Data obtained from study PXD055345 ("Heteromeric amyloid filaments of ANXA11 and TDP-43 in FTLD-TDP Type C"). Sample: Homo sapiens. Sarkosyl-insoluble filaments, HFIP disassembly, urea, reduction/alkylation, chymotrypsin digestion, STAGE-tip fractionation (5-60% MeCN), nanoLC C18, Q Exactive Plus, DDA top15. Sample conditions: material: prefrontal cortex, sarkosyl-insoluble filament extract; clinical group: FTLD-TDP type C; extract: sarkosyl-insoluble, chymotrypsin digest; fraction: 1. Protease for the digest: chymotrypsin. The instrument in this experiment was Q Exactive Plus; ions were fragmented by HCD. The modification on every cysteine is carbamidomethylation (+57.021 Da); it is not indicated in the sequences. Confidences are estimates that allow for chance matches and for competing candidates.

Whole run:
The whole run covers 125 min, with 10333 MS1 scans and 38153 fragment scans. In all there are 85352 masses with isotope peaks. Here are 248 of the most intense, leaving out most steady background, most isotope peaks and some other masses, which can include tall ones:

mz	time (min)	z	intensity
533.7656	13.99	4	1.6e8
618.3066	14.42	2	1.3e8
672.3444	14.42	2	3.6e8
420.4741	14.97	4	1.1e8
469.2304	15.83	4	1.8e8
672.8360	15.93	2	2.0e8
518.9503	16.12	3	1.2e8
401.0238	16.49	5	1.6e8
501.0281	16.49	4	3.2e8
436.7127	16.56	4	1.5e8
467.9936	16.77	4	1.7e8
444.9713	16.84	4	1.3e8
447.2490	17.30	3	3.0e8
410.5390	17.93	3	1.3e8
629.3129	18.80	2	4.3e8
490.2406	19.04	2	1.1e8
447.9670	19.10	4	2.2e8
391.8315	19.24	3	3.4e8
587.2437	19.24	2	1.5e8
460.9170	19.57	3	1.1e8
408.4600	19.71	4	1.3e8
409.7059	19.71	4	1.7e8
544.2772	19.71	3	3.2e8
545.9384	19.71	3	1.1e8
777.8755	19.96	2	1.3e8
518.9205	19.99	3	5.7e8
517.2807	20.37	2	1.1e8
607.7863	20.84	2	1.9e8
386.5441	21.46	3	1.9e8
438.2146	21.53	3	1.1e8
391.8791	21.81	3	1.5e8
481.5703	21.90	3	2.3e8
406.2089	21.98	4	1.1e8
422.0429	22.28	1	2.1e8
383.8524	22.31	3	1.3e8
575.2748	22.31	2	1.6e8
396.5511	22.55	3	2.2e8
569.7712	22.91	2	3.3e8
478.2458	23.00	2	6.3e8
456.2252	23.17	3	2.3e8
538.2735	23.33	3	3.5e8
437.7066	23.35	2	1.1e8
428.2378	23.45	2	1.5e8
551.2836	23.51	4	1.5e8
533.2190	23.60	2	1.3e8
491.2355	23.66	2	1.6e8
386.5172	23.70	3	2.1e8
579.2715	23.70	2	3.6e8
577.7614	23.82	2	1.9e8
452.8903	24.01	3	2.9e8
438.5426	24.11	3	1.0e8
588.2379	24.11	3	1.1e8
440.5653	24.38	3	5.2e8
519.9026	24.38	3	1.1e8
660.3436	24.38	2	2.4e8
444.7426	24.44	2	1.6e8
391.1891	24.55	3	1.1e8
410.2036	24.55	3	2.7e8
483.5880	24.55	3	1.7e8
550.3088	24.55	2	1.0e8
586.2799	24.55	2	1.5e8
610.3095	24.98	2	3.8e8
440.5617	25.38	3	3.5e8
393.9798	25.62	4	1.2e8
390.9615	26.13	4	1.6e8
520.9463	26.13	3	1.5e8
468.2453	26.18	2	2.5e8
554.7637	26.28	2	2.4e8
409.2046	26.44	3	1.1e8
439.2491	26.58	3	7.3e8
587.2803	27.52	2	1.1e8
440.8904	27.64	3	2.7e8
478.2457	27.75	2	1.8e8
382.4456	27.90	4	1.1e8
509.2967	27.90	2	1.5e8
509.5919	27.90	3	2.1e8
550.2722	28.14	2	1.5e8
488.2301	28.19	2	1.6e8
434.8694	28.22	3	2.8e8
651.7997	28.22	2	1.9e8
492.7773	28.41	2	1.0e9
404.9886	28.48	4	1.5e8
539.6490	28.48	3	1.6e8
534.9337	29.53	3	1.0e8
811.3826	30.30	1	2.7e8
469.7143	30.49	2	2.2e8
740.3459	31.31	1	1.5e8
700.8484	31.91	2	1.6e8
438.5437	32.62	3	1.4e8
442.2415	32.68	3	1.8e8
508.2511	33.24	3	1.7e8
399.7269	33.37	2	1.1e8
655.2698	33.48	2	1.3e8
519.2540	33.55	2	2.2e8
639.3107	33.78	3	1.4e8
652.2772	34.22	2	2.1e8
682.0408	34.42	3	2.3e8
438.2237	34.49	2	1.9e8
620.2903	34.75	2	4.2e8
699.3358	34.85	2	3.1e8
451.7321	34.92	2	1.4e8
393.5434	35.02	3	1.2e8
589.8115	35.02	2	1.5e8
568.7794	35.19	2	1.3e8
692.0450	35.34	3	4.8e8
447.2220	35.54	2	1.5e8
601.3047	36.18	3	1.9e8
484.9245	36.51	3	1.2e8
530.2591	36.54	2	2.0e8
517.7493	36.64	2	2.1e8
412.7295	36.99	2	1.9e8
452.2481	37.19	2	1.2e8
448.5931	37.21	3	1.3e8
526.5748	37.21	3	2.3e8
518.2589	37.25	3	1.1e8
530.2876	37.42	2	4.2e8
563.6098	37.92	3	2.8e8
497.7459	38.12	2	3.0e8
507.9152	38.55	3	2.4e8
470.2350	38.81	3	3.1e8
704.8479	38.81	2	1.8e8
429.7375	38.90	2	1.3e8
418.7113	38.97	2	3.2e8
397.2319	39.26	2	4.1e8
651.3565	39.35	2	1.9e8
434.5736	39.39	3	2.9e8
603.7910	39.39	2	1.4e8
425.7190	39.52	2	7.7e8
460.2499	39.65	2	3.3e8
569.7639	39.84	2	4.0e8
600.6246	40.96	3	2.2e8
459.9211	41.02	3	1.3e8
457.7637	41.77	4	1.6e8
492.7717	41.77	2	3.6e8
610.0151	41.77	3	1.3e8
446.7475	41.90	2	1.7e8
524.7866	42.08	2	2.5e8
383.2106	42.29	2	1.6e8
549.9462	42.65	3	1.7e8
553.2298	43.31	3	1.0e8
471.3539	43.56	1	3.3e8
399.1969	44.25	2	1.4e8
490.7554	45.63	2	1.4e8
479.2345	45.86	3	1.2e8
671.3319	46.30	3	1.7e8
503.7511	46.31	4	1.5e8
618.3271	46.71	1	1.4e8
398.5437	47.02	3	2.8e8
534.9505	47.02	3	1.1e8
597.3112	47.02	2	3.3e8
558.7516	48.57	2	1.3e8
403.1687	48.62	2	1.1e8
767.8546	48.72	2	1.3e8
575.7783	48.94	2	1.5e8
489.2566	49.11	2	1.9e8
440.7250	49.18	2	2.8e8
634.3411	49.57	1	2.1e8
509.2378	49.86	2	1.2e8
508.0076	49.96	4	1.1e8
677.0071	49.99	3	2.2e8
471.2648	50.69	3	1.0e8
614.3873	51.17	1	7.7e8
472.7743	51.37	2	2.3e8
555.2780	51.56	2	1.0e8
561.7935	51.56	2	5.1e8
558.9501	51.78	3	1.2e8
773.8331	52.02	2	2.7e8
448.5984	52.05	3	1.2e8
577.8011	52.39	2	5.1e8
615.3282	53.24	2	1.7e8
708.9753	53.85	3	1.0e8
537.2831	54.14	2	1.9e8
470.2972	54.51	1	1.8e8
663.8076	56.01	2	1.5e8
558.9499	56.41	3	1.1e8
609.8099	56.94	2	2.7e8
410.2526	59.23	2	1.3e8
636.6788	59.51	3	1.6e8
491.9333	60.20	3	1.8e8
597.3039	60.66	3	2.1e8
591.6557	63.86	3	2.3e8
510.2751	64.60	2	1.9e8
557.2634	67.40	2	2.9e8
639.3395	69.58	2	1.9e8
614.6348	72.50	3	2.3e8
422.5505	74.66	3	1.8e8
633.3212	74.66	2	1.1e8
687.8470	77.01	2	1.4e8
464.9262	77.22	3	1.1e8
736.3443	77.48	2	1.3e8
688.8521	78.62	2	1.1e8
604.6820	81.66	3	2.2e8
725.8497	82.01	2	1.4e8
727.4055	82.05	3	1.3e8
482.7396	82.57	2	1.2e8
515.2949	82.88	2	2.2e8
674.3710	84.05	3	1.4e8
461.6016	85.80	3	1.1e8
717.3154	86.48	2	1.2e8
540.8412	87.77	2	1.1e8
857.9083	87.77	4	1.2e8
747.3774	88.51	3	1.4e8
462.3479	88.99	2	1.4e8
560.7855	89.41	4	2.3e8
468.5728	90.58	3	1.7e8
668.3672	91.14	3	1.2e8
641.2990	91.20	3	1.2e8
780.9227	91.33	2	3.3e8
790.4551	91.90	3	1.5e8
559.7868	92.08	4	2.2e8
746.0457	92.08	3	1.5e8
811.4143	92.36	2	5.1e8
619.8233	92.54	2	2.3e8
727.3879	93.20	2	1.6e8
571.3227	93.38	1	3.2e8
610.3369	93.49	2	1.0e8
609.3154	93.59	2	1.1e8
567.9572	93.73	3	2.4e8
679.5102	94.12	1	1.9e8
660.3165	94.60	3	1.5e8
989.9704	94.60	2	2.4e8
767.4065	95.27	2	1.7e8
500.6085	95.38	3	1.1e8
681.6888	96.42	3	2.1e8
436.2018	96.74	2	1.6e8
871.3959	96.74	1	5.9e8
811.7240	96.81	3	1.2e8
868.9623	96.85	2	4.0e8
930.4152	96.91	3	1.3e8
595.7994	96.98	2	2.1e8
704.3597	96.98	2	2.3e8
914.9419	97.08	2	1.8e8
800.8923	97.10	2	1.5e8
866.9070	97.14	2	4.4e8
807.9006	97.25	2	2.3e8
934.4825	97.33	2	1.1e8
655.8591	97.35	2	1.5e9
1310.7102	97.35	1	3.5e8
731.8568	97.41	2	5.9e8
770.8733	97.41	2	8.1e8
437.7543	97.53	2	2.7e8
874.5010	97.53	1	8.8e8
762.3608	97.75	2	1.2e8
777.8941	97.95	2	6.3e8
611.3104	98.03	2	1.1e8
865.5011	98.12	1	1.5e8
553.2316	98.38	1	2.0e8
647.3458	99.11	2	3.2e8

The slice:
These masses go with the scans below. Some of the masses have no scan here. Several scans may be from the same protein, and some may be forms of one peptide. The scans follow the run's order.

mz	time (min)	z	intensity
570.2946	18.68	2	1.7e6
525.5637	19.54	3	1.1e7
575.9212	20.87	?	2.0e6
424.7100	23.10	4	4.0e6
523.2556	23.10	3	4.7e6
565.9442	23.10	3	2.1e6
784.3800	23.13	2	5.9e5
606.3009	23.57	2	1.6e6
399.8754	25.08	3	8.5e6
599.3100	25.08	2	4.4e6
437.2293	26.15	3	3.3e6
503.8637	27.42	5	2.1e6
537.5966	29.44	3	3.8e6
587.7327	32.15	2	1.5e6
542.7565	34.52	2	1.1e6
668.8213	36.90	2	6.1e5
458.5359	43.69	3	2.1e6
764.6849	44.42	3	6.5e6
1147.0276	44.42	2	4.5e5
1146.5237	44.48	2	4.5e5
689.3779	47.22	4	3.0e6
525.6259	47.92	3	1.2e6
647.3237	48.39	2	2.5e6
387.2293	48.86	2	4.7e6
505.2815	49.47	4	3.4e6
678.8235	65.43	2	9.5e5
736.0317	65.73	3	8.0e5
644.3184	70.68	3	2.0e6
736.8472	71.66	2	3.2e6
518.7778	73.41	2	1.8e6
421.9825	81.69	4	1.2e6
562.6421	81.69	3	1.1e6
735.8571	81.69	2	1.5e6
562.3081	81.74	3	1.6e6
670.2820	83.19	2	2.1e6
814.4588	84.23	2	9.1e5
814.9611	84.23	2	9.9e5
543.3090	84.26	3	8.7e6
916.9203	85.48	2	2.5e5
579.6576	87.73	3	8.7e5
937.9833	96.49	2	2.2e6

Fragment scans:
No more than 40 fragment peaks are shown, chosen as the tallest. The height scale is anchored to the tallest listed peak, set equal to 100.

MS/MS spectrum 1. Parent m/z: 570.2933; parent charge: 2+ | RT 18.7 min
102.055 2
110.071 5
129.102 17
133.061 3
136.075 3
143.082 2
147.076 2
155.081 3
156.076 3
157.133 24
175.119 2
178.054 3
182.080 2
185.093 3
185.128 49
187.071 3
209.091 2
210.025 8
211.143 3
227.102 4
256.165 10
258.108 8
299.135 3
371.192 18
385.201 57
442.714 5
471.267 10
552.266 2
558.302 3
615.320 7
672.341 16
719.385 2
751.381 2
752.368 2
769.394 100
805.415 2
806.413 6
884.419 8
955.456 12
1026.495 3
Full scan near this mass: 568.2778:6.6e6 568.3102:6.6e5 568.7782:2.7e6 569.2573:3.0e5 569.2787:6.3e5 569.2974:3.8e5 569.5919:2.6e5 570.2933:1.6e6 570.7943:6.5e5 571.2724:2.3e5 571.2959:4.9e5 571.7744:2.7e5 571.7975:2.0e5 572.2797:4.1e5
Best hit: LAADPGGSPAQR [confident]
Protein: Alpha-tubulin N-acetyltransferase 1 (ATAT1, Q5SQI0)
Peak identities: 175.119 y1 +R | 471.267 y4 +PAQ | 558.302 y5 +S | 615.320 y6 +G | 672.341 y7 +G | 769.394 y8 +P | 385.201 y8++ | 884.419 y9 +D | 442.714 y9++ | 955.456 y10 +A | 1026.495 y11 +A | 185.128 b2 +LA | 256.165 b3 +A | 371.192 b4 +D | 751.381 y8-H2O | 752.368 y8-NH3 | 157.133 a2 | 143.082 int AA | 155.081 int PG | 185.093 int SP | 187.071 int AD | 258.108 int AAD | 299.135 int PGGS

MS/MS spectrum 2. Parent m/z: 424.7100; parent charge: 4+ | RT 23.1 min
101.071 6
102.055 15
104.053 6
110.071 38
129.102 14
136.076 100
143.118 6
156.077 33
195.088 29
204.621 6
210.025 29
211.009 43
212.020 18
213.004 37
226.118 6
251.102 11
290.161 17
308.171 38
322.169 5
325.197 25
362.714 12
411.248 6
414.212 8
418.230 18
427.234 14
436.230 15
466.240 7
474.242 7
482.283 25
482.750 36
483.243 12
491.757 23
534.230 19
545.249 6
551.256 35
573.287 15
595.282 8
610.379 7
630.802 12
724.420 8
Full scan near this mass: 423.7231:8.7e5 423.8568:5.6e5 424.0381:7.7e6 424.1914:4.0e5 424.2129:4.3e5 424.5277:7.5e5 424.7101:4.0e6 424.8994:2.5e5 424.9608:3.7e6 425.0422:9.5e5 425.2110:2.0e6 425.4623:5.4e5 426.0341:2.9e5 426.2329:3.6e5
Best hit: HGIQDYEENKARVH [confident]
Protein: Phytanoyl-CoA dioxygenase, peroxisomal (PHYH, O14832)
Peak identities: 156.077 y1 +H | 411.248 y3 +RV | 482.283 y4 +A | 610.379 y5 +K | 724.420 y6 +N | 362.714 y6++ | 427.234 y7++ +E | 491.757 y8++ +E | 573.287 y9++ +Y | 630.802 y10++ +D | 195.088 b2 +HG | 308.171 b3 +I | 436.230 b4 +Q | 551.256 b5 +D | 418.230 y7-H2O++ | 482.750 y8-H2O++ | 483.243 y8-NH3++ | 290.161 b3-H2O | 534.230 b5-NH3 | 101.071 Imm-Q | 102.055 Imm-E | 110.071 Imm-H | 136.076 Imm-Y

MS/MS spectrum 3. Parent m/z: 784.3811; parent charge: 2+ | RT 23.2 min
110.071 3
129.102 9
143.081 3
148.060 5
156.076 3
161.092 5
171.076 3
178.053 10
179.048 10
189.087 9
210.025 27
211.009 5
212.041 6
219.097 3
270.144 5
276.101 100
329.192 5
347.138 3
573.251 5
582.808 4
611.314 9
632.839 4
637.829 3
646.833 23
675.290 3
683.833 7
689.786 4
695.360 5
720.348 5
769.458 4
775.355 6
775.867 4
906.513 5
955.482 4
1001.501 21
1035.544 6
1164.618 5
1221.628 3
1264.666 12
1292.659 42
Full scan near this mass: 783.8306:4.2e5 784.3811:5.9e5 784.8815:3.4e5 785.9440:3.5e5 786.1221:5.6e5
Best hit: KEIRLEHEEGAPC [confident]
Protein: Cyclin-dependent kinase 18 (CDK18, Q07002) (or a close relative)
Peak identities: 179.048 y1 +C | 276.101 y2 +P | 347.138 y3 +A | 769.458 b6 | 906.513 b7 +H | 582.808 b9++ +EE | 1221.628 b10 +G | 611.314 b10++ | 1292.659 b11 +A | 646.833 b11++ | 695.360 b12++ +P | 637.829 b11-H2O++ | 1264.666 a11 | 775.867 p-NH3++ | 110.071 Imm-H

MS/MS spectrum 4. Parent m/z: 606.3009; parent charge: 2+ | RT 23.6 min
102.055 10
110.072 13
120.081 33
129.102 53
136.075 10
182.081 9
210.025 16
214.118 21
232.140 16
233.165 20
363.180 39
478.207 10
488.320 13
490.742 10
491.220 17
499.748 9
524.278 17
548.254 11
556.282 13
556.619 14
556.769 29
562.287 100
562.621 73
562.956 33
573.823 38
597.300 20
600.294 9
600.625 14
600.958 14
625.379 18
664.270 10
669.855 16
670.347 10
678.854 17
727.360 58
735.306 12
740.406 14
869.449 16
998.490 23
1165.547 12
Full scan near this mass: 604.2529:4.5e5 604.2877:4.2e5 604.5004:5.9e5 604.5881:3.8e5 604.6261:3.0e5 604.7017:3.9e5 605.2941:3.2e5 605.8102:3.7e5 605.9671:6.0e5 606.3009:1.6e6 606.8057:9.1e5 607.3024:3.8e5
Best hit: VNEEDHTRVI [confident]
Protein: Creatine kinase U-type, mitochondrial (CKMT1A, P12532)
Peak identities: 488.320 y4 | 625.379 y5 +H | 740.406 y6 +D | 869.449 y7 +E | 998.490 y8 +E | 499.748 y8++ | 556.769 y9++ +N | 214.118 b2 +VN | 491.220 b8++ | 490.742 y8-H2O++ | 548.254 y9-NH3++ | 597.300 p-H2O++ | 102.055 Imm-E | 110.072 Imm-H

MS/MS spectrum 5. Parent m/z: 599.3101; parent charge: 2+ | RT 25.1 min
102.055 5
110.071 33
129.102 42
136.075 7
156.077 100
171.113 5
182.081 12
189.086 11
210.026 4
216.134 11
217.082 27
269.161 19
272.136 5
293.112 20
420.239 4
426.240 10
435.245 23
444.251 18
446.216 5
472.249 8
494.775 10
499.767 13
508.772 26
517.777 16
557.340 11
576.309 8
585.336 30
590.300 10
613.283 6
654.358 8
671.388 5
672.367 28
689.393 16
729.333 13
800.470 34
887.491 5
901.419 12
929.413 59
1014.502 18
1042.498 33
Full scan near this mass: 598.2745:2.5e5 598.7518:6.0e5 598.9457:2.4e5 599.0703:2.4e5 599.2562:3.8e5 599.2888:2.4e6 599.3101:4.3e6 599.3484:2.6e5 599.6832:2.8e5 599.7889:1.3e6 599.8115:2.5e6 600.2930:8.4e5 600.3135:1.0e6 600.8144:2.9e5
Best hit: RDVTISKSEY [confident]
Protein: Phytanoyl-CoA dioxygenase, peroxisomal (PHYH, O14832)
Peak identities: 182.081 y1 +Y | 613.283 y5 | 272.136 b2 +RD | 472.249 b4 +VT | 585.336 b5 +I | 672.367 b6 +S | 800.470 b7 +K | 887.491 b8 +S | 444.251 b8++ | 508.772 b9++ +E | 293.112 y2-H2O | 654.358 b6-H2O | 435.245 b8-H2O++ | 499.767 b9-H2O++ | 557.340 a5 | 590.300 p-H2O++ | 102.055 Imm-E | 136.075 Imm-Y

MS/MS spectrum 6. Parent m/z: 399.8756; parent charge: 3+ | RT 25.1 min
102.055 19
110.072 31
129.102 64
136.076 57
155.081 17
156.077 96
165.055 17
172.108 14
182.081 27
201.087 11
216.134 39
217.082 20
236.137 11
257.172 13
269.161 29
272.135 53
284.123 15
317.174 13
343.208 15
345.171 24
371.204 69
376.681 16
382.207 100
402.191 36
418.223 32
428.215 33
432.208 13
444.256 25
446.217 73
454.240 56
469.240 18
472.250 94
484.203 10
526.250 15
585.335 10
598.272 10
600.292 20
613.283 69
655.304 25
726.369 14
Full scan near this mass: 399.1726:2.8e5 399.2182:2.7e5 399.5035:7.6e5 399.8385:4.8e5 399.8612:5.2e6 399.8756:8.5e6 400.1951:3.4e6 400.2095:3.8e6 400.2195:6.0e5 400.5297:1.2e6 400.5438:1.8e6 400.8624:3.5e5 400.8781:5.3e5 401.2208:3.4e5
Same neutral mass as scan 5, at another charge and at about the same time. The peaks in common include scan 5's b2, b4, b5, y1 and y5.
Best hit: RDVTISKSEY [confident]
Protein: Phytanoyl-CoA dioxygenase, peroxisomal (PHYH, O14832)
Peak identities: 182.081 y1 +Y | 526.250 y4 +KSE | 613.283 y5 +S | 726.369 y6 +I | 272.135 b2 +RD | 371.204 b3 +V | 472.250 b4 +T | 585.335 b5 +I | 454.240 b4-H2O | 343.208 a3 | 444.256 a4 | 432.208 int SKSE | 102.055 Imm-E | 136.076 Imm-Y

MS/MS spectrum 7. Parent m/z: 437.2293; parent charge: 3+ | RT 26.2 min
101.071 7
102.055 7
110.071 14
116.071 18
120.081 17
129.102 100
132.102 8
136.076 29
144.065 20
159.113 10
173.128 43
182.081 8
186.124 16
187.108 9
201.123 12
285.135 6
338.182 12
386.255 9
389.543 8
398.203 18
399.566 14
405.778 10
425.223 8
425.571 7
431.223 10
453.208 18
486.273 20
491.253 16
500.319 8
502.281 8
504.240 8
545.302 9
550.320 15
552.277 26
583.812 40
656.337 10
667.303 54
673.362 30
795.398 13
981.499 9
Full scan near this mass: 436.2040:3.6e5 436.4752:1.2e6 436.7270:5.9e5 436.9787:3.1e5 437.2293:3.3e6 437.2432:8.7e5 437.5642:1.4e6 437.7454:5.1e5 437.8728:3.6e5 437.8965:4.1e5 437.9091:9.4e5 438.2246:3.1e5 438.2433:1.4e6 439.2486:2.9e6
Best hit: [+42.0106]-TGKSVKDVDRY [confident]
Protein: Stromal membrane-associated protein 2 (SMAP2, Q8WU79)
Peak identities: 182.081 y1 +Y | 338.182 y2 +R | 453.208 y3 +D | 552.277 y4 +V | 667.303 y5 +D | 795.398 y6 +K | 398.203 y6++ | 981.499 y8 +SV | 491.253 y8++ | 583.812 y10++ +GK | 389.543 y10+++ | 144.065 b1 +[+42.0106]-T | 116.071 a1 | 431.223 p-H2O+++ | 159.113 int SV-CO | 186.124 int GK | 187.108 int SV | 136.076 Imm-Y

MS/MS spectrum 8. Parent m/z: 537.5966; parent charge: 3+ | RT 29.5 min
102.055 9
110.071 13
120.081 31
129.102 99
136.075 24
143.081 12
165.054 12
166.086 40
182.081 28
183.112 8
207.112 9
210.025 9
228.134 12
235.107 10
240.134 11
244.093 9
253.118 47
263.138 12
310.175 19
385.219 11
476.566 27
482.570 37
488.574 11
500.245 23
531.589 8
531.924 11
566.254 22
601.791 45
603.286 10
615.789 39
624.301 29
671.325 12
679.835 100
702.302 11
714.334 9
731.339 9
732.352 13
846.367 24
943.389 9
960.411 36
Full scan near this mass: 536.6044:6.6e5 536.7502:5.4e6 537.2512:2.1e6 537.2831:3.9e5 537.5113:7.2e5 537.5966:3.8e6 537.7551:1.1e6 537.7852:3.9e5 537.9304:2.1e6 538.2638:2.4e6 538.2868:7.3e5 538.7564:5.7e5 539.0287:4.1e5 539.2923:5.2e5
Best hit: RLDDSDREGSVKSF [confident]
Protein: Interferon-induced protein with tetratricopeptide repeats 5 (IFIT5, Q13325)
Peak identities: 166.086 y1 +F | 253.118 y2 +S | 385.219 b3 +RLD | 500.245 b4 +D | 702.302 b6 +SD | 566.254 b10++ | 615.789 b11++ +V | 679.835 b12++ +K | 235.107 y2-H2O | 671.325 b12-NH3++ | 531.589 p-H2O+++ | 531.924 p-NH3+++ | 102.055 Imm-E | 120.081 Imm-F

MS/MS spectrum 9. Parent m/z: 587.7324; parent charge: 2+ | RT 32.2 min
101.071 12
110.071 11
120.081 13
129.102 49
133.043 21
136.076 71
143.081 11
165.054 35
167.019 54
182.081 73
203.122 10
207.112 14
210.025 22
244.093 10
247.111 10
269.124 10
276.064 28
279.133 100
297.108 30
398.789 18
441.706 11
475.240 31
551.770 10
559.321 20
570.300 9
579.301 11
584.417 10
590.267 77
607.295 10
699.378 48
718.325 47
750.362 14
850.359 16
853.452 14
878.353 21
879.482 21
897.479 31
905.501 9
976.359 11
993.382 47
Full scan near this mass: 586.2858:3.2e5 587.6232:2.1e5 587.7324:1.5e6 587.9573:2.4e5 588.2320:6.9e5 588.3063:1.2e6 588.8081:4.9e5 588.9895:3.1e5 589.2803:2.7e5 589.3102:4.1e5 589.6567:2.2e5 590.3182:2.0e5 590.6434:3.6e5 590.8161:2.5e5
Best hit: RNGFDQCDY [confident]
Protein: Versican core protein (VCAN, P13611)
Peak identities: 182.081 y1 +Y | 297.108 y2 +D | 475.240 b4 | 590.267 b5 +D | 718.325 b6 +Q | 878.353 b7 +C | 993.382 b8 +D | 976.359 b8-NH3 | 850.359 a7 | 101.071 Imm-Q | 120.081 Imm-F | 133.043 Imm-C(cam) | 136.076 Imm-Y

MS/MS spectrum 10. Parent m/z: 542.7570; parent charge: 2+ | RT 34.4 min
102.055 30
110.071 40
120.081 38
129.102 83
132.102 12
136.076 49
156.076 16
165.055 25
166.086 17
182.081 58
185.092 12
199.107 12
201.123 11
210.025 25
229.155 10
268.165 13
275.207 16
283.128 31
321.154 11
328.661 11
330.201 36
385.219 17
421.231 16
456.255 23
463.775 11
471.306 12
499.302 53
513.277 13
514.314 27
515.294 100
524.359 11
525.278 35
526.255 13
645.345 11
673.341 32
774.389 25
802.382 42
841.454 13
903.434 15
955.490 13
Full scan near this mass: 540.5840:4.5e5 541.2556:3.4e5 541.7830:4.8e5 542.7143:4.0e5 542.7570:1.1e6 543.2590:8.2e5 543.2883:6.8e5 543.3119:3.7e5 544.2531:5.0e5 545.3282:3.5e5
Best hit: GFRSPQETY [likely]
Protein: Versican core protein (VCAN, P13611), if the peptide is right
Peak identities: 182.081 y1 +Y | 283.128 y2 +T | 673.341 b6 | 802.382 b7 +E | 903.434 b8 +T | 328.661 b6-NH3++ | 645.345 a6 | 774.389 a7 | 102.055 Imm-E | 120.081 Imm-F | 136.076 Imm-Y

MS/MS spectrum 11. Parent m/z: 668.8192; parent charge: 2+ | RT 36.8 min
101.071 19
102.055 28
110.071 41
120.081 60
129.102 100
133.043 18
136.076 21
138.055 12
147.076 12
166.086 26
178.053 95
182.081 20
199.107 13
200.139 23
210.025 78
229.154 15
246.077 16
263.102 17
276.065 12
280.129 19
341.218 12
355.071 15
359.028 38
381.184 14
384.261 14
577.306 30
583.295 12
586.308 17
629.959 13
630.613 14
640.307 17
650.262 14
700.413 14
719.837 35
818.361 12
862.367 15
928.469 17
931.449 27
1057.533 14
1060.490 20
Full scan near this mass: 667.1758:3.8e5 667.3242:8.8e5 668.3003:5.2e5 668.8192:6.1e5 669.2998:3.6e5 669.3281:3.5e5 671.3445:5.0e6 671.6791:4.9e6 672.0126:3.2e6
Best hit: AKAIANECQANF [likely]
Protein: Transitional endoplasmic reticulum ATPase (VCP, P55072), if the peptide is right
Peak identities: 166.086 y1 +F | 280.129 y2 +N | 200.139 b2 +AK | 384.261 b4 +AI | 263.102 y2-NH3 | 101.071 Imm-Q | 102.055 Imm-E | 120.081 Imm-F | 133.043 Imm-C(cam)

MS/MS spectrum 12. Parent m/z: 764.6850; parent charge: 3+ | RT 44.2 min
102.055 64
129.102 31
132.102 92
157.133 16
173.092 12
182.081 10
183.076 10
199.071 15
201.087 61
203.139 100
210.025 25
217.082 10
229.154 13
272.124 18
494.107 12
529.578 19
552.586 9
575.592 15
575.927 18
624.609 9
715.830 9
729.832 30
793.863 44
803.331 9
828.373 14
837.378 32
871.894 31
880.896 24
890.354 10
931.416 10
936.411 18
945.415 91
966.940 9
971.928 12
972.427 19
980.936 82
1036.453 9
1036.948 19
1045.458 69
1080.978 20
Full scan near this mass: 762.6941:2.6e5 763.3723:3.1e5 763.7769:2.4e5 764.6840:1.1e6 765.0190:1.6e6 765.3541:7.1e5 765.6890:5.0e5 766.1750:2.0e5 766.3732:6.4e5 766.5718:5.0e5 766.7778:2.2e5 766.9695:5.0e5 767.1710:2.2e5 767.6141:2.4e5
Best hit: VGNKCDESPSREVQSSEAEAL [confident]
Protein: GTP-binding protein Di-Ras2 (DIRAS2, Q96HU8)
Peak identities: 132.102 y1 +L | 203.139 y2 +A | 803.331 b7 | 729.832 b13++ | 793.863 b14++ +Q | 837.378 b15++ +S | 880.896 b16++ +S | 945.415 b17++ +E | 980.936 b18++ +A | 1045.458 b19++ +E | 1080.978 b20++ +A | 828.373 b15-H2O++ | 871.894 b16-H2O++ | 936.411 b17-H2O++ | 971.928 b18-H2O++ | 972.427 b18-NH3++ | 1036.453 b19-H2O++ | 1036.948 b19-NH3++ | 129.102 a2 | 173.092 int EA-CO | 183.076 int EA-H2O | 199.071 int ES-H2O | 201.087 int EA | 217.082 int ES | 272.124 int SPS | 102.055 Imm-E

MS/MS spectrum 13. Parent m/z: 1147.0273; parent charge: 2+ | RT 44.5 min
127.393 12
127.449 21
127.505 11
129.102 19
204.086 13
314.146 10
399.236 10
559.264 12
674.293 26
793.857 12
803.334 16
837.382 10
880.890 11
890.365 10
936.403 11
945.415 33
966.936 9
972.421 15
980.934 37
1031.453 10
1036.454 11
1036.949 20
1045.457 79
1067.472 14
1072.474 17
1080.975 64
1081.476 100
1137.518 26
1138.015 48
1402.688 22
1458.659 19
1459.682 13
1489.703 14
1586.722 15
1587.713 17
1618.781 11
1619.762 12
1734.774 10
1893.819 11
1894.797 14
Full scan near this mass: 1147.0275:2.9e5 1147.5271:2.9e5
Best hit: VGNKCDESPSREVQSSEAEAL picked at isotope +1 [confident]
Protein: GTP-binding protein Di-Ras2 (DIRAS2, Q96HU8)
Peak identities: 1402.688 y13 | 1489.703 y14 +S | 1893.819 y17 +CDE | 399.236 b4 | 559.264 b5 +C | 674.293 b6 +D | 803.334 b7 +E | 890.365 b8 +S | 1458.659 b13 | 1586.722 b14 +Q | 793.857 b14++ | 837.382 b15++ +S | 880.890 b16++ +S | 945.415 b17++ +E | 980.934 b18++ +A | 1045.457 b19++ +E | 1080.975 b20++ +A | 936.403 b17-H2O++ | 972.421 b18-NH3++ | 1036.454 b19-H2O++ | 1036.949 b19-NH3++ | 1072.474 b20-NH3++ | 129.102 a2 | 1137.518 p-H2O++ | 1138.015 p-NH3++ | 1081.476 b20++ 13C | 1587.713 b14 13C

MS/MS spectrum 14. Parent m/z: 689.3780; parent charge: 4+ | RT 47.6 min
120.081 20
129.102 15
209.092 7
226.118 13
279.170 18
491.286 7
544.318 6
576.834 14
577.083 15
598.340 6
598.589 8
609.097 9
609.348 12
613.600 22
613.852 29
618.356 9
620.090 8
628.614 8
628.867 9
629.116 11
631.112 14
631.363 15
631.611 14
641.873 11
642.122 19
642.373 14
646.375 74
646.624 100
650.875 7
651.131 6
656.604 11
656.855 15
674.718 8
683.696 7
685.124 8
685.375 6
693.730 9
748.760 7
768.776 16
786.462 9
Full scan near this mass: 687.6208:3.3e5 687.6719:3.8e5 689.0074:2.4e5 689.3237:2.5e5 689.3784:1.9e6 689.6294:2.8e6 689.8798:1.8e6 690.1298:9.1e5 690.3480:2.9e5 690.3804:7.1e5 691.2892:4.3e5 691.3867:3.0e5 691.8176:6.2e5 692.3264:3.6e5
Best hit: no confident match

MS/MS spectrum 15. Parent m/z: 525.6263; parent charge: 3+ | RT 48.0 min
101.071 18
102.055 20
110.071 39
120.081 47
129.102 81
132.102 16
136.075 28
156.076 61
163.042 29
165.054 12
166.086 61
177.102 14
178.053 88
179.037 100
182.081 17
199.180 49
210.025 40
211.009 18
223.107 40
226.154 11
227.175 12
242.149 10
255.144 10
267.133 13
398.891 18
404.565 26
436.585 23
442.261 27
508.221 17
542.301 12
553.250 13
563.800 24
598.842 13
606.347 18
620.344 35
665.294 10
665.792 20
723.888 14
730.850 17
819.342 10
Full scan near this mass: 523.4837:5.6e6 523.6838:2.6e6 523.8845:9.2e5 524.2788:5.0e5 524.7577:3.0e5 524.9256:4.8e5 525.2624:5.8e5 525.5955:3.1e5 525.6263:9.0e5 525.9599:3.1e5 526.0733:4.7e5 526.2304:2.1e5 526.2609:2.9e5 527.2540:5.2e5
Best hit: KDSSARPAGKGAIIGF [probable]
Protein: Alpha-tubulin N-acetyltransferase 1 (ATAT1, Q5SQI0)
Peak identities: 166.086 y1 +F | 223.107 y2 +G | 723.888 y15++ | 563.800 b12++ | 620.344 b13++ +I | 120.081 Imm-F

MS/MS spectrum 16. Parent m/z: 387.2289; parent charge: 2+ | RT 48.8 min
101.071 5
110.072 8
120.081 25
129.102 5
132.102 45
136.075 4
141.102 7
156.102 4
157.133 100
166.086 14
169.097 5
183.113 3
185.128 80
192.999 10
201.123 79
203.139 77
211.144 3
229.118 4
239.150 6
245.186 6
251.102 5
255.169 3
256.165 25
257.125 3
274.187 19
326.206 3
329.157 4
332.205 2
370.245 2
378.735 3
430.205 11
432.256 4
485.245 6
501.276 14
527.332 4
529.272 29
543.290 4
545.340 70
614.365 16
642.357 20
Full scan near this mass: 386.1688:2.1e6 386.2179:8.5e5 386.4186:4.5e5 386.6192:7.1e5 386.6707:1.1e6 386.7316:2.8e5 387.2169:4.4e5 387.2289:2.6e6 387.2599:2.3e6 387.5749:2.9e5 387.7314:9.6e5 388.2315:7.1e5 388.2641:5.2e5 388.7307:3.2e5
Best hit: RGDTVLL [possible]
Protein: Transitional endoplasmic reticulum ATPase (VCP, P55072), if the peptide is right
Peak identities: 132.102 y1 +L | 245.186 y2 +L | 329.157 b3 +RGD | 430.205 b4 +T | 529.272 b5 +V | 642.357 b6 +L | 501.276 a5 | 614.365 a6

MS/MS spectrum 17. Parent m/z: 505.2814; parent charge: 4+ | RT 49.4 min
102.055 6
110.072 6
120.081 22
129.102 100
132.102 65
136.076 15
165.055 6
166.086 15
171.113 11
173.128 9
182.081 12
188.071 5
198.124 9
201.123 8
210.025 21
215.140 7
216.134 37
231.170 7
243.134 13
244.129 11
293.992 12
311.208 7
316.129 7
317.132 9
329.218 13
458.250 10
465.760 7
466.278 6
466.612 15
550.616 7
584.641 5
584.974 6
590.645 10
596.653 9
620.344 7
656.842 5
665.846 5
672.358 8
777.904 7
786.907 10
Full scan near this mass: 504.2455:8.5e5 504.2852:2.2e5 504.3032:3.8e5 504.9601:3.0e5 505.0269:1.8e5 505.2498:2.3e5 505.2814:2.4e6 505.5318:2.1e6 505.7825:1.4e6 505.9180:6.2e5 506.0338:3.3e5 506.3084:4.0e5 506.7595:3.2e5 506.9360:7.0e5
Best hit: SKIEVDKN[+0.9840]GKDLKETTVL [likely]
Protein: Versican core protein (VCAN, P13611), if the peptide is right
Peak identities: 132.102 y1 +L | 231.170 y2 +V | 216.134 b2 +SK | 329.218 b3 +I | 672.358 b6 +EVD | 596.653 b16+++ | 198.124 b2-H2O | 311.208 b3-H2O | 102.055 Imm-E

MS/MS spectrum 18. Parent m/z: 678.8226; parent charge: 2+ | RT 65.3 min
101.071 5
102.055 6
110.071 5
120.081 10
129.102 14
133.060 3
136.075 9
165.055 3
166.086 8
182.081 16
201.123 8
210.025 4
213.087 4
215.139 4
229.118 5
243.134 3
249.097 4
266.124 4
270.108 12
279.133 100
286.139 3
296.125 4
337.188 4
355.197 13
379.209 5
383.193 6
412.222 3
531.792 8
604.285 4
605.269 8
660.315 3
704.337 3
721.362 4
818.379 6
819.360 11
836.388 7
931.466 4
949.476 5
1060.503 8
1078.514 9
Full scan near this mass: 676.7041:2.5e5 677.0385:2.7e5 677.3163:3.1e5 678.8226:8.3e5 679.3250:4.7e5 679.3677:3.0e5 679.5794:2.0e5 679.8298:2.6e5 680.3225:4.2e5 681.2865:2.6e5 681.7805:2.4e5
Best hit: QHLQDVDIEPY [confident]
Protein: C-Jun-amino-terminal kinase-interacting protein 3 (MAPK8IP3, Q9UPT6) (or a close relative)
Peak identities: 182.081 y1 +Y | 279.133 y2 +P | 266.124 b2 +QH | 379.209 b3 +L | 721.362 b6 +QDV | 836.388 b7 +D | 949.476 b8 +I | 1078.514 b9 +E | 249.097 b2-NH3 | 604.285 b5-H2O | 605.269 b5-NH3 | 704.337 b6-NH3 | 818.379 b7-H2O | 819.360 b7-NH3 | 931.466 b8-H2O | 1060.503 b9-H2O | 101.071 a1 | 201.123 int DI-CO | 215.139 int IE-CO | 229.118 int DI | 243.134 int IE | 102.055 Imm-E | 110.071 Imm-H | 136.075 Imm-Y

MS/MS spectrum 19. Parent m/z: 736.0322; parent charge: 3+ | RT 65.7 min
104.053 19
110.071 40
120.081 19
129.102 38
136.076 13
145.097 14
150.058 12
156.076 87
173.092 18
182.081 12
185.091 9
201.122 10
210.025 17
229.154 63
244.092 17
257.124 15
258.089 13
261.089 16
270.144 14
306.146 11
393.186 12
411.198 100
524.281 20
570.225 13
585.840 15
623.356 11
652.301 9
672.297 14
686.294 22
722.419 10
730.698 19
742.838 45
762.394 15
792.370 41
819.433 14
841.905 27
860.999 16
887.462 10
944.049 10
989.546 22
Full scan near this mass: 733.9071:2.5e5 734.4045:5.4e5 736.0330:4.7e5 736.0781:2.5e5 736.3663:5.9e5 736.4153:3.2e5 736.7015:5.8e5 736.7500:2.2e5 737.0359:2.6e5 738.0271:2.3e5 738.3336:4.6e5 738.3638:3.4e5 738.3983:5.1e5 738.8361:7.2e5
Best hit: TAMEHISRNNGCLVVLPGTH [confident]
Protein: Phytanoyl-CoA dioxygenase, peroxisomal (PHYH, O14832)
Peak identities: 156.076 y1 +H | 257.124 y2 +T | 411.198 y4 +PG | 524.281 y5 +L | 623.356 y6 +V | 722.419 y7 +V | 762.394 y14++ | 887.462 y16++ +HI | 173.092 b2 +TA | 570.225 b5 +MEH | 686.294 b12++ | 742.838 b13++ +L | 792.370 b14++ +V | 841.905 b15++ +V | 393.186 y4-H2O | 145.097 a2 | 201.122 int IS | 261.089 int ME | 104.053 Imm-M | 110.071 Imm-H

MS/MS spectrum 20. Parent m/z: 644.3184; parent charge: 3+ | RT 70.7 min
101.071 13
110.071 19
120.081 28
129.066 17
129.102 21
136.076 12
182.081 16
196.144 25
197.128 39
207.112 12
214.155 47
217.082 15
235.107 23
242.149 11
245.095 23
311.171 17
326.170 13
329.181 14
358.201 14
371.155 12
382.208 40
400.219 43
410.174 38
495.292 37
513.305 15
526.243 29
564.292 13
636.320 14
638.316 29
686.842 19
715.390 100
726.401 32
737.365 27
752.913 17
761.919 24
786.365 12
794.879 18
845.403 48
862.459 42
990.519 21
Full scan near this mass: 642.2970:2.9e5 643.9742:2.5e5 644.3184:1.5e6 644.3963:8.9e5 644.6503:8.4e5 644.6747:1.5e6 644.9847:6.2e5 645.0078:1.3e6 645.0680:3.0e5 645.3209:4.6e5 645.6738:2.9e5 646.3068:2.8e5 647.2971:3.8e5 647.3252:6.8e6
Best hit: QITDTTGSHQFPAMQRL [confident]
Protein: GTP-binding protein Di-Ras2 (DIRAS2, Q96HU8) (or a close relative)
Peak identities: 715.390 y6 | 358.201 y6++ | 862.459 y7 +F | 990.519 y8 +Q | 564.292 y9++ +H | 636.320 y11++ +GS | 686.842 y12++ +T | 737.365 y13++ +T | 794.879 y14++ +D | 845.403 y15++ +T | 242.149 b2 +QI | 326.170 b3-NH3 | 786.365 b8-H2O | 526.243 b10-H2O++ | 101.071 a1 | 214.155 a2 | 638.316 p-H2O+++ | 217.082 int TD | 110.071 Imm-H | 120.081 Imm-F

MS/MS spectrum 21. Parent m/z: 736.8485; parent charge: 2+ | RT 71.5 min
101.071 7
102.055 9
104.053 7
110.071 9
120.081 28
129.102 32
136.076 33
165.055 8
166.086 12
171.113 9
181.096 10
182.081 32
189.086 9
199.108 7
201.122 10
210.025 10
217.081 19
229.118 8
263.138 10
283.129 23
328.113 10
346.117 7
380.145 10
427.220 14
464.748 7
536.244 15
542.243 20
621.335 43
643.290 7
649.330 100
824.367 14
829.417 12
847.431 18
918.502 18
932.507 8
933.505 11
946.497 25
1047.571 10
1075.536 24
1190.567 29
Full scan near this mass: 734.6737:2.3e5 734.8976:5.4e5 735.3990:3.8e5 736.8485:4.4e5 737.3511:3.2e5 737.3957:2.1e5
Best hit: RESYIPTVEDTY [confident]
Protein: GTP-binding protein Di-Ras2 (DIRAS2, Q96HU8)
Peak identities: 182.081 y1 +Y | 283.129 y2 +T | 824.367 y7 | 536.244 b4 | 649.330 b5 +I | 847.431 b7 +PT | 946.497 b8 +V | 1075.536 b9 +E | 1190.567 b10 +D | 380.145 y3-H2O | 829.417 b7-H2O | 464.748 b8-H2O++ | 621.335 a5 | 918.502 a8 | 171.113 int PT-CO | 181.096 int PT-H2O | 189.086 int ES-CO | 199.108 int PT | 201.122 int TV | 217.081 int ES | 229.118 int VE | 427.220 int PTVE | 542.243 int PTVED | 643.290 int PTVEDT | 102.055 Imm-E | 136.076 Imm-Y

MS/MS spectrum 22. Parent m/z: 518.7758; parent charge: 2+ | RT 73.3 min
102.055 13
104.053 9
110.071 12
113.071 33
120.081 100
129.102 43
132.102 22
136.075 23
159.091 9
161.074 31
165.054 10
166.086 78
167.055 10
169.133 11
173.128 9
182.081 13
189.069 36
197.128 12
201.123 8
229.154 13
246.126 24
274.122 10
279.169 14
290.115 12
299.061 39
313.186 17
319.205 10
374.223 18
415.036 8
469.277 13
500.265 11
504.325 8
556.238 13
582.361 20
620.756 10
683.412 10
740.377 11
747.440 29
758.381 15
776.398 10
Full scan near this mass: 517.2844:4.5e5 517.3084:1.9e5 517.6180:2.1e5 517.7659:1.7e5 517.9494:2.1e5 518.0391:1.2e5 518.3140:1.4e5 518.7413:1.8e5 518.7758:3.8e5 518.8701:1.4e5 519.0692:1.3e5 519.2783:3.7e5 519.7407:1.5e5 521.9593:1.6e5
Best hit: GMTPSKGVLF [likely]
Protein: Transitional endoplasmic reticulum ATPase (VCP, P55072), if the peptide is right
Peak identities: 166.086 y1 +F | 279.169 y2 +L | 747.440 y7 | 374.223 y7++ | 189.069 b2 +GM | 290.115 b3 +T | 758.381 b8 | 740.377 b8-H2O | 161.074 a2 | 313.186 int PSK | 469.277 int PSKGV | 582.361 int PSKGVL | 104.053 Imm-M | 120.081 Imm-F

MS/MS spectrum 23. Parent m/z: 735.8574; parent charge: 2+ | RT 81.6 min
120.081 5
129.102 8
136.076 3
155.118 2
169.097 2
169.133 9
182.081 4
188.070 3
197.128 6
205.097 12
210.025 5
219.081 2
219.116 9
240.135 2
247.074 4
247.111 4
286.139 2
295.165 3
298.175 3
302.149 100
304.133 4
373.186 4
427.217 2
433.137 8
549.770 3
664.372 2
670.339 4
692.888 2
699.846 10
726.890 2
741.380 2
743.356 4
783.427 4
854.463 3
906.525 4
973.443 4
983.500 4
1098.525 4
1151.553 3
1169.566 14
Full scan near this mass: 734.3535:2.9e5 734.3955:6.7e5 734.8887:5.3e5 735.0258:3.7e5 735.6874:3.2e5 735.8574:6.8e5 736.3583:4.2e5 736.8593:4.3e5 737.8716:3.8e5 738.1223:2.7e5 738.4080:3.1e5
Best hit: PVTEKDLAEDAPW [confident]
Protein: Filamin-B (FLNB, O75369)
Peak identities: 205.097 y1 +W | 302.149 y2 +P | 373.186 y3 +A | 197.128 b2 +PV | 298.175 b3 +T | 427.217 b4 +E | 670.339 b6 +KD | 783.427 b7 +L | 854.463 b8 +A | 983.500 b9 +E | 1098.525 b10 +D | 549.770 b10++ | 1169.566 b11 +A | 1151.553 b11-H2O | 169.133 a2 | 169.097 int AP

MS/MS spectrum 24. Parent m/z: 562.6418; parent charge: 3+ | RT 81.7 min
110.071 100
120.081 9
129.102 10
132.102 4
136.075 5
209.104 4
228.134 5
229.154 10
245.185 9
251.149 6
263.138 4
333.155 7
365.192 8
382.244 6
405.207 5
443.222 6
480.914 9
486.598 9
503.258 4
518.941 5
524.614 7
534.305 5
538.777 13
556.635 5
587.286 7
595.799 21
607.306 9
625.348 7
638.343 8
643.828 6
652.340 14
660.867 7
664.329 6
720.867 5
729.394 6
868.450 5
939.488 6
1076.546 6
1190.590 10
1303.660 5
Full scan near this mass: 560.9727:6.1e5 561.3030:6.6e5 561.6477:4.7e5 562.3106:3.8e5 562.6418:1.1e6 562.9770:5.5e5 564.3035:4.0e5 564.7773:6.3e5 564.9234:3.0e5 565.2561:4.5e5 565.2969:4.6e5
Best hit: INHAPRLDTDGIHLL picked at isotope +1 [confident]
Protein: Cyclin-dependent kinase 18 (CDK18, Q07002)
Peak identities: 132.102 y1 +L | 245.185 y2 +L | 382.244 y3 +H | 625.348 y11++ | 660.867 y12++ +A | 729.394 y13++ +H | 486.598 y13+++ | 524.614 y14+++ +N | 228.134 b2 +IN | 365.192 b3 +H | 1190.590 b11 | 595.799 b11++ | 652.340 b12++ +I | 720.867 b13++ +H | 587.286 b11-NH3++ | 643.828 b12-NH3++ | 556.635 p-NH3+++ | 209.104 int HA | 251.149 int IH | 110.071 Imm-H

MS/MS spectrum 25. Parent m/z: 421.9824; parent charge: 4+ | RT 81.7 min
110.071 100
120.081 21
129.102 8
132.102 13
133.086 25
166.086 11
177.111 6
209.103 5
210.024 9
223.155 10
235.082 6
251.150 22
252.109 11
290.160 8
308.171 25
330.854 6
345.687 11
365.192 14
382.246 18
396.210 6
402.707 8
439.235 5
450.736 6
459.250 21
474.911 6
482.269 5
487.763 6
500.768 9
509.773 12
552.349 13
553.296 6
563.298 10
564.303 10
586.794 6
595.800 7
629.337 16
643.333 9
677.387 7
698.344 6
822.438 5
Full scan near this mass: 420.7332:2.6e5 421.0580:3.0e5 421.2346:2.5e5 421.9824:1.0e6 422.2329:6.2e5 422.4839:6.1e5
Best hit: INHAPRLDTDGIHLL [confident]
Protein: Cyclin-dependent kinase 18 (CDK18, Q07002)
Peak identities: 132.102 y1 +L | 382.246 y3 +HL | 552.349 y5 +GI | 365.192 b3 +INH | 459.250 b8++ | 509.773 b9++ +T | 595.800 b11++ +DG | 450.736 b8-NH3++ | 500.768 b9-H2O++ | 586.794 b11-H2O++ | 643.333 b12-H2O++ | 209.103 int HA | 223.155 int IH-CO | 251.150 int IH | 252.109 int NH | 308.171 int GIH | 482.269 int PRLD | 698.344 int PRLDTD | 110.071 Imm-H

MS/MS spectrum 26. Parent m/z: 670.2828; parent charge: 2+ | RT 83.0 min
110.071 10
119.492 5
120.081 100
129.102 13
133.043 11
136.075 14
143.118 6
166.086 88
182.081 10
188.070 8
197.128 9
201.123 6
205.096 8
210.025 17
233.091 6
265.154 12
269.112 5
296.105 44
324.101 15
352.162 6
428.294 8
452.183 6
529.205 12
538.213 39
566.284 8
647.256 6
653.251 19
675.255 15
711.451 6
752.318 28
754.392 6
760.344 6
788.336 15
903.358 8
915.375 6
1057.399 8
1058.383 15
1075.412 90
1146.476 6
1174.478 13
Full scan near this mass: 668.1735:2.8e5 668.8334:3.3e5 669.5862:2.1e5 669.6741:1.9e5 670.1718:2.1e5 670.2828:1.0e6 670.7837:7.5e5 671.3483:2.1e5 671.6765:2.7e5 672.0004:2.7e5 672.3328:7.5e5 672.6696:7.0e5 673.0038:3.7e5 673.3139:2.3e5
Best hit: CYVDHLDGDVF [confident]
Protein: Versican core protein (VCAN, P13611)
Peak identities: 166.086 y1 +F | 265.154 y2 +V | 324.101 b2 +CY | 675.255 b5 +VDH | 788.336 b6 +L | 903.358 b7 +D | 452.183 b7++ | 1075.412 b9 +GD | 538.213 b9++ | 1174.478 b10 +V | 1057.399 b9-H2O | 529.205 b9-H2O++ | 133.043 a1 | 296.105 a2 | 647.256 a5 | 760.344 a6 | 352.162 int VDH | 110.071 Imm-H | 120.081 Imm-F | 136.075 Imm-Y

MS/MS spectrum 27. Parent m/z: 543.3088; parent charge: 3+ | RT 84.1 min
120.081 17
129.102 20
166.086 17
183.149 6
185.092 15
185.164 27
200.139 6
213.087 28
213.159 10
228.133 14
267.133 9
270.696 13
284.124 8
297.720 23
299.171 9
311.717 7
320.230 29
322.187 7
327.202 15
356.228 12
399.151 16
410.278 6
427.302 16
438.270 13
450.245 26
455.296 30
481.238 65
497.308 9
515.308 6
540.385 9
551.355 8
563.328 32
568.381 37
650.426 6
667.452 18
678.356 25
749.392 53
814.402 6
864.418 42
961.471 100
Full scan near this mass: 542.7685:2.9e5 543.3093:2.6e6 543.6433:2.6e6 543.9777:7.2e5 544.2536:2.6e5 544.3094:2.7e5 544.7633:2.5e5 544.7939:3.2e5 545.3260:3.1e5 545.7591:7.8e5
Best hit: VIKNLVPDADIQRF [confident]
Protein: Phytanoyl-CoA dioxygenase, peroxisomal (PHYH, O14832)
Peak identities: 166.086 y1 +F | 322.187 y2 +R | 450.245 y3 +Q | 563.328 y4 +I | 678.356 y5 +D | 749.392 y6 +A | 864.418 y7 +D | 961.471 y8 +P | 481.238 y8++ | 213.159 b2 +VI | 455.296 b4 +KN | 568.381 b5 +L | 667.452 b6 +V | 438.270 b4-NH3 | 551.355 b5-NH3 | 650.426 b6-NH3 | 185.164 a2 | 427.302 a4 | 540.385 a5 | 185.092 int PD-CO | 200.139 int NL-CO | 213.087 int PD | 228.133 int NL | 284.124 int PDA | 327.202 int NLV | 356.228 int IKN | 399.151 int PDAD | 120.081 Imm-F

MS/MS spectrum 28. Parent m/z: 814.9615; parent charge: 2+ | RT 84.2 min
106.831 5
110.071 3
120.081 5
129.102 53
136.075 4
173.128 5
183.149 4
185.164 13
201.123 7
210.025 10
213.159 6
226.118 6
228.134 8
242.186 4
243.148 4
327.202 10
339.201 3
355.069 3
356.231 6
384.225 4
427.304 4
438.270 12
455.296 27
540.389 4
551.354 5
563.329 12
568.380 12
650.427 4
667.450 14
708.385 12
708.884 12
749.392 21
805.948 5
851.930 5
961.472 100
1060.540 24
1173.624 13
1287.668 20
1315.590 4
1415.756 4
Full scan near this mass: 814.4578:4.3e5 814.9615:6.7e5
Best hit: VIKNLVPDADIQRF picked at isotope +1 [confident]
Protein: Phytanoyl-CoA dioxygenase, peroxisomal (PHYH, O14832)
Peak identities: 563.329 y4 | 749.392 y6 +AD | 961.472 y8 +PD | 1060.540 y9 +V | 1173.624 y10 +L | 1287.668 y11 +N | 1415.756 y12 +K | 708.385 y12++ | 213.159 b2 +VI | 455.296 b4 +KN | 568.380 b5 +L | 667.450 b6 +V | 438.270 b4-NH3 | 551.354 b5-NH3 | 650.427 b6-NH3 | 185.164 a2 | 427.304 a4 | 540.389 a5 | 805.948 p-NH3++ | 228.134 int NL | 242.186 int IK | 327.202 int NLV | 356.231 int IKN | 120.081 Imm-F | 708.884 y12++ 13C

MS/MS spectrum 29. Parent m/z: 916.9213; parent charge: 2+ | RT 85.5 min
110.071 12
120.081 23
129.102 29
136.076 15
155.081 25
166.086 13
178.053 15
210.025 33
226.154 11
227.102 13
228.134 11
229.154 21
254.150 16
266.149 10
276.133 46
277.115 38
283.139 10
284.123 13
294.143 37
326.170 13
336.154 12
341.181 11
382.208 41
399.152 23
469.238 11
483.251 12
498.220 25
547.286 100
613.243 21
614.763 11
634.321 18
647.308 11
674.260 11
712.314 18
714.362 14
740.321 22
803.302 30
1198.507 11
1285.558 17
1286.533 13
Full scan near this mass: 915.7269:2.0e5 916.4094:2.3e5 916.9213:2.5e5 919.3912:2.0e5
Best hit: SPTDSGEEPGQLSPGVQF picked at isotope +1 [probable]
Protein: Cyclin-dependent kinase 18 (CDK18, Q07002)
Peak identities: 166.086 y1 +F | 294.143 y2 +Q | 547.286 y5 +PGV | 634.321 y6 +S | 674.260 b7 | 803.302 b8 +E | 1198.507 b12 | 1285.558 b13 +S | 276.133 y2-H2O | 277.115 y2-NH3 | 254.150 int PGV | 283.139 int PGQ | 284.123 int EPG | 341.181 int SPGV | 382.208 int PGVQ | 483.251 int PGQLS | 120.081 Imm-F

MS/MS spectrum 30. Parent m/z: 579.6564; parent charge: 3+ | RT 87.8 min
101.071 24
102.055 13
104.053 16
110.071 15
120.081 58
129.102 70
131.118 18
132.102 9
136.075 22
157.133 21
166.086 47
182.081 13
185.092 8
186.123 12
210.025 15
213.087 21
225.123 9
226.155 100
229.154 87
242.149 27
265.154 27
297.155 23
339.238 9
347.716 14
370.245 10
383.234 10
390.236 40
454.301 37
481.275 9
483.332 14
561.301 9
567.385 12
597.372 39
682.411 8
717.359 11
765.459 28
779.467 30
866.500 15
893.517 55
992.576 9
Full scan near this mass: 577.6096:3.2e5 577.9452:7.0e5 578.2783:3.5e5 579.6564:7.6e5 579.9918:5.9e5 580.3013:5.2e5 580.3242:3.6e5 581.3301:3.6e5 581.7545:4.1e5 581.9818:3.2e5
Best hit: LQKLQMESPDLPKPL [confident]
Protein: Cyclin-dependent kinase 18 (CDK18, Q07002)
Peak identities: 132.102 y1 +L | 229.154 y2 +P | 454.301 y4 +PK | 567.385 y5 +L | 682.411 y6 +D | 779.467 y7 +P | 390.236 y7++ | 866.500 y8 +S | 242.149 b2 +LQ | 370.245 b3 +K | 483.332 b4 +L | 339.238 y3-H2O | 225.123 b2-NH3 | 101.071 Imm-Q | 102.055 Imm-E | 104.053 Imm-M

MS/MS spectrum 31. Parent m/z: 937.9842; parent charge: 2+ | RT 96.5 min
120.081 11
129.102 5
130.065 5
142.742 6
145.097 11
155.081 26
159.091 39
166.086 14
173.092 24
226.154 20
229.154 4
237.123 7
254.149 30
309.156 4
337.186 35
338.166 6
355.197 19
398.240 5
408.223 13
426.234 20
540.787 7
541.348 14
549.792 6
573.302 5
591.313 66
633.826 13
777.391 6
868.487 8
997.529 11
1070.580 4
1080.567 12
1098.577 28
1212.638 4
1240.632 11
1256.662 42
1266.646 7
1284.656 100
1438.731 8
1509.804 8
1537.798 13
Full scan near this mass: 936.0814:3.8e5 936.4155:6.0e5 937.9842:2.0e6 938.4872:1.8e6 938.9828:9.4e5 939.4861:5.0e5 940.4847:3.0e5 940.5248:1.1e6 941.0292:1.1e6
Best hit: RLLGTPTEETWPGVTAF [confident]
Protein: Cyclin-dependent kinase 18 (CDK18, Q07002)
Peak identities: 166.086 y1 +F | 237.123 y2 +A | 591.313 y6 | 777.391 y7 +W | 541.348 b5 | 868.487 b8 +PTE | 997.529 b9 +E | 1098.577 b10 +T | 549.792 b10++ | 1284.656 b11 +W | 1438.731 b13 +PG | 1537.798 b14 +V | 573.302 y6-H2O | 426.234 b8-NH3++ | 1080.567 b10-H2O | 540.787 b10-H2O++ | 1266.646 b11-H2O | 633.826 b11-H2O++ | 1070.580 a10 | 1256.662 a11 | 1509.804 a14 | 145.097 int TA-CO | 155.081 int PG | 173.092 int TA | 254.149 int PGV | 355.197 int PGVT | 120.081 Imm-F | 159.091 Imm-W

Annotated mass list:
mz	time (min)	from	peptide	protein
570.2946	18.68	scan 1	LAADPGGSPAQR	ATAT1
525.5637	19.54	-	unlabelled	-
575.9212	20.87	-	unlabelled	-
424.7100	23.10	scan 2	HGIQDYEENKARVH	PHYH
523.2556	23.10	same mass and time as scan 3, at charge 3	KEIRLEHEEGAPC	CDK18 (or a close relative)
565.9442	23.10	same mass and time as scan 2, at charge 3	HGIQDYEENKARVH	PHYH
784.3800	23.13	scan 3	KEIRLEHEEGAPC	CDK18 (or a close relative)
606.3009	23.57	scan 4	VNEEDHTRVI	CKMT1A
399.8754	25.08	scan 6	RDVTISKSEY	PHYH
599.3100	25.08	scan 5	RDVTISKSEY	PHYH
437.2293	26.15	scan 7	[+42.0106]-TGKSVKDVDRY	SMAP2
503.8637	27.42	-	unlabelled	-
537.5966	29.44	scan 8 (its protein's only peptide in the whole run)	RLDDSDREGSVKSF	IFIT5 (rests on one peptide)
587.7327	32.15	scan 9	RNGFDQCDY	VCAN
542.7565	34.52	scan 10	GFRSPQETY (uncertain)	VCAN, if the peptide is right
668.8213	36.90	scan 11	AKAIANECQANF (uncertain)	VCP, if the peptide is right
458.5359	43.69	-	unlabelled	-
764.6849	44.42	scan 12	VGNKCDESPSREVQSSEAEAL	DIRAS2
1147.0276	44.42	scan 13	VGNKCDESPSREVQSSEAEAL picked at isotope +1	DIRAS2
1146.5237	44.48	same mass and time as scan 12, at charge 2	VGNKCDESPSREVQSSEAEAL	DIRAS2
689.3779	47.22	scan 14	unlabelled	-
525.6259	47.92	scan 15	KDSSARPAGKGAIIGF	ATAT1
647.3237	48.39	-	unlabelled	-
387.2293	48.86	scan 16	RGDTVLL (uncertain)	VCP, if the peptide is right
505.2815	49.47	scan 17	SKIEVDKN[+0.9840]GKDLKETTVL (uncertain)	VCAN, if the peptide is right
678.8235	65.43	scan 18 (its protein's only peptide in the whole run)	QHLQDVDIEPY	MAPK8IP3 (or a close relative) (rests on one peptide)
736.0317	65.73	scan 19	TAMEHISRNNGCLVVLPGTH	PHYH
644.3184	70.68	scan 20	QITDTTGSHQFPAMQRL	DIRAS2 (or a close relative)
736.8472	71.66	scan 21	RESYIPTVEDTY	DIRAS2
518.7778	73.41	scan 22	GMTPSKGVLF (uncertain)	VCP, if the peptide is right
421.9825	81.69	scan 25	INHAPRLDTDGIHLL	CDK18
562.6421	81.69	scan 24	INHAPRLDTDGIHLL picked at isotope +1	CDK18
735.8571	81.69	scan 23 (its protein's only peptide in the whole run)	PVTEKDLAEDAPW	FLNB (rests on one peptide)
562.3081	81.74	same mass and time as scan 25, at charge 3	INHAPRLDTDGIHLL	CDK18
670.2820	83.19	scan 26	CYVDHLDGDVF	VCAN
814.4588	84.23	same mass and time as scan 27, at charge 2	VIKNLVPDADIQRF	PHYH
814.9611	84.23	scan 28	VIKNLVPDADIQRF picked at isotope +1	PHYH
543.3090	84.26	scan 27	VIKNLVPDADIQRF	PHYH
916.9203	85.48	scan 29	SPTDSGEEPGQLSPGVQF picked at isotope +1	CDK18
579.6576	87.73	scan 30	LQKLQMESPDLPKPL	CDK18
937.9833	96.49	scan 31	RLLGTPTEETWPGVTAF	CDK18

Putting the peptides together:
- Scans 1 and 15: 2 peptides of Alpha-tubulin N-acetyltransferase 1 (ATAT1, Q5SQI0). These scans cover residues 81-96 and 308-319 of its 421 residues.
- Scans 2, 5, 6, 19, 27 and 28: 4 peptides of Phytanoyl-CoA dioxygenase, peroxisomal (PHYH, O14832). These scans cover residues 68-81, 102-111, 194-213 and 234-247 of its 338 residues.
- Scans 3, 24, 25, 29, 30 and 31: 5 peptides of Cyclin-dependent kinase 18 (CDK18, Q07002). These scans cover residues 62-79, 110-124, 173-185, 355-371 and 388-402 of its 474 residues. 1 of the peptides could also come from a close relative.
- Scans 9 and 26: 2 peptides of Versican core protein (VCAN, P13611). These scans cover residues 243-253 and 288-296 of its 3396 residues. Scans 10 and 17 may belong here too.
- Scans 12, 13, 20 and 21: 3 peptides of GTP-binding protein Di-Ras2 (DIRAS2, Q96HU8). These scans cover residues 33-44, 58-74 and 119-139 of its 199 residues. 1 of the peptides could also come from a close relative.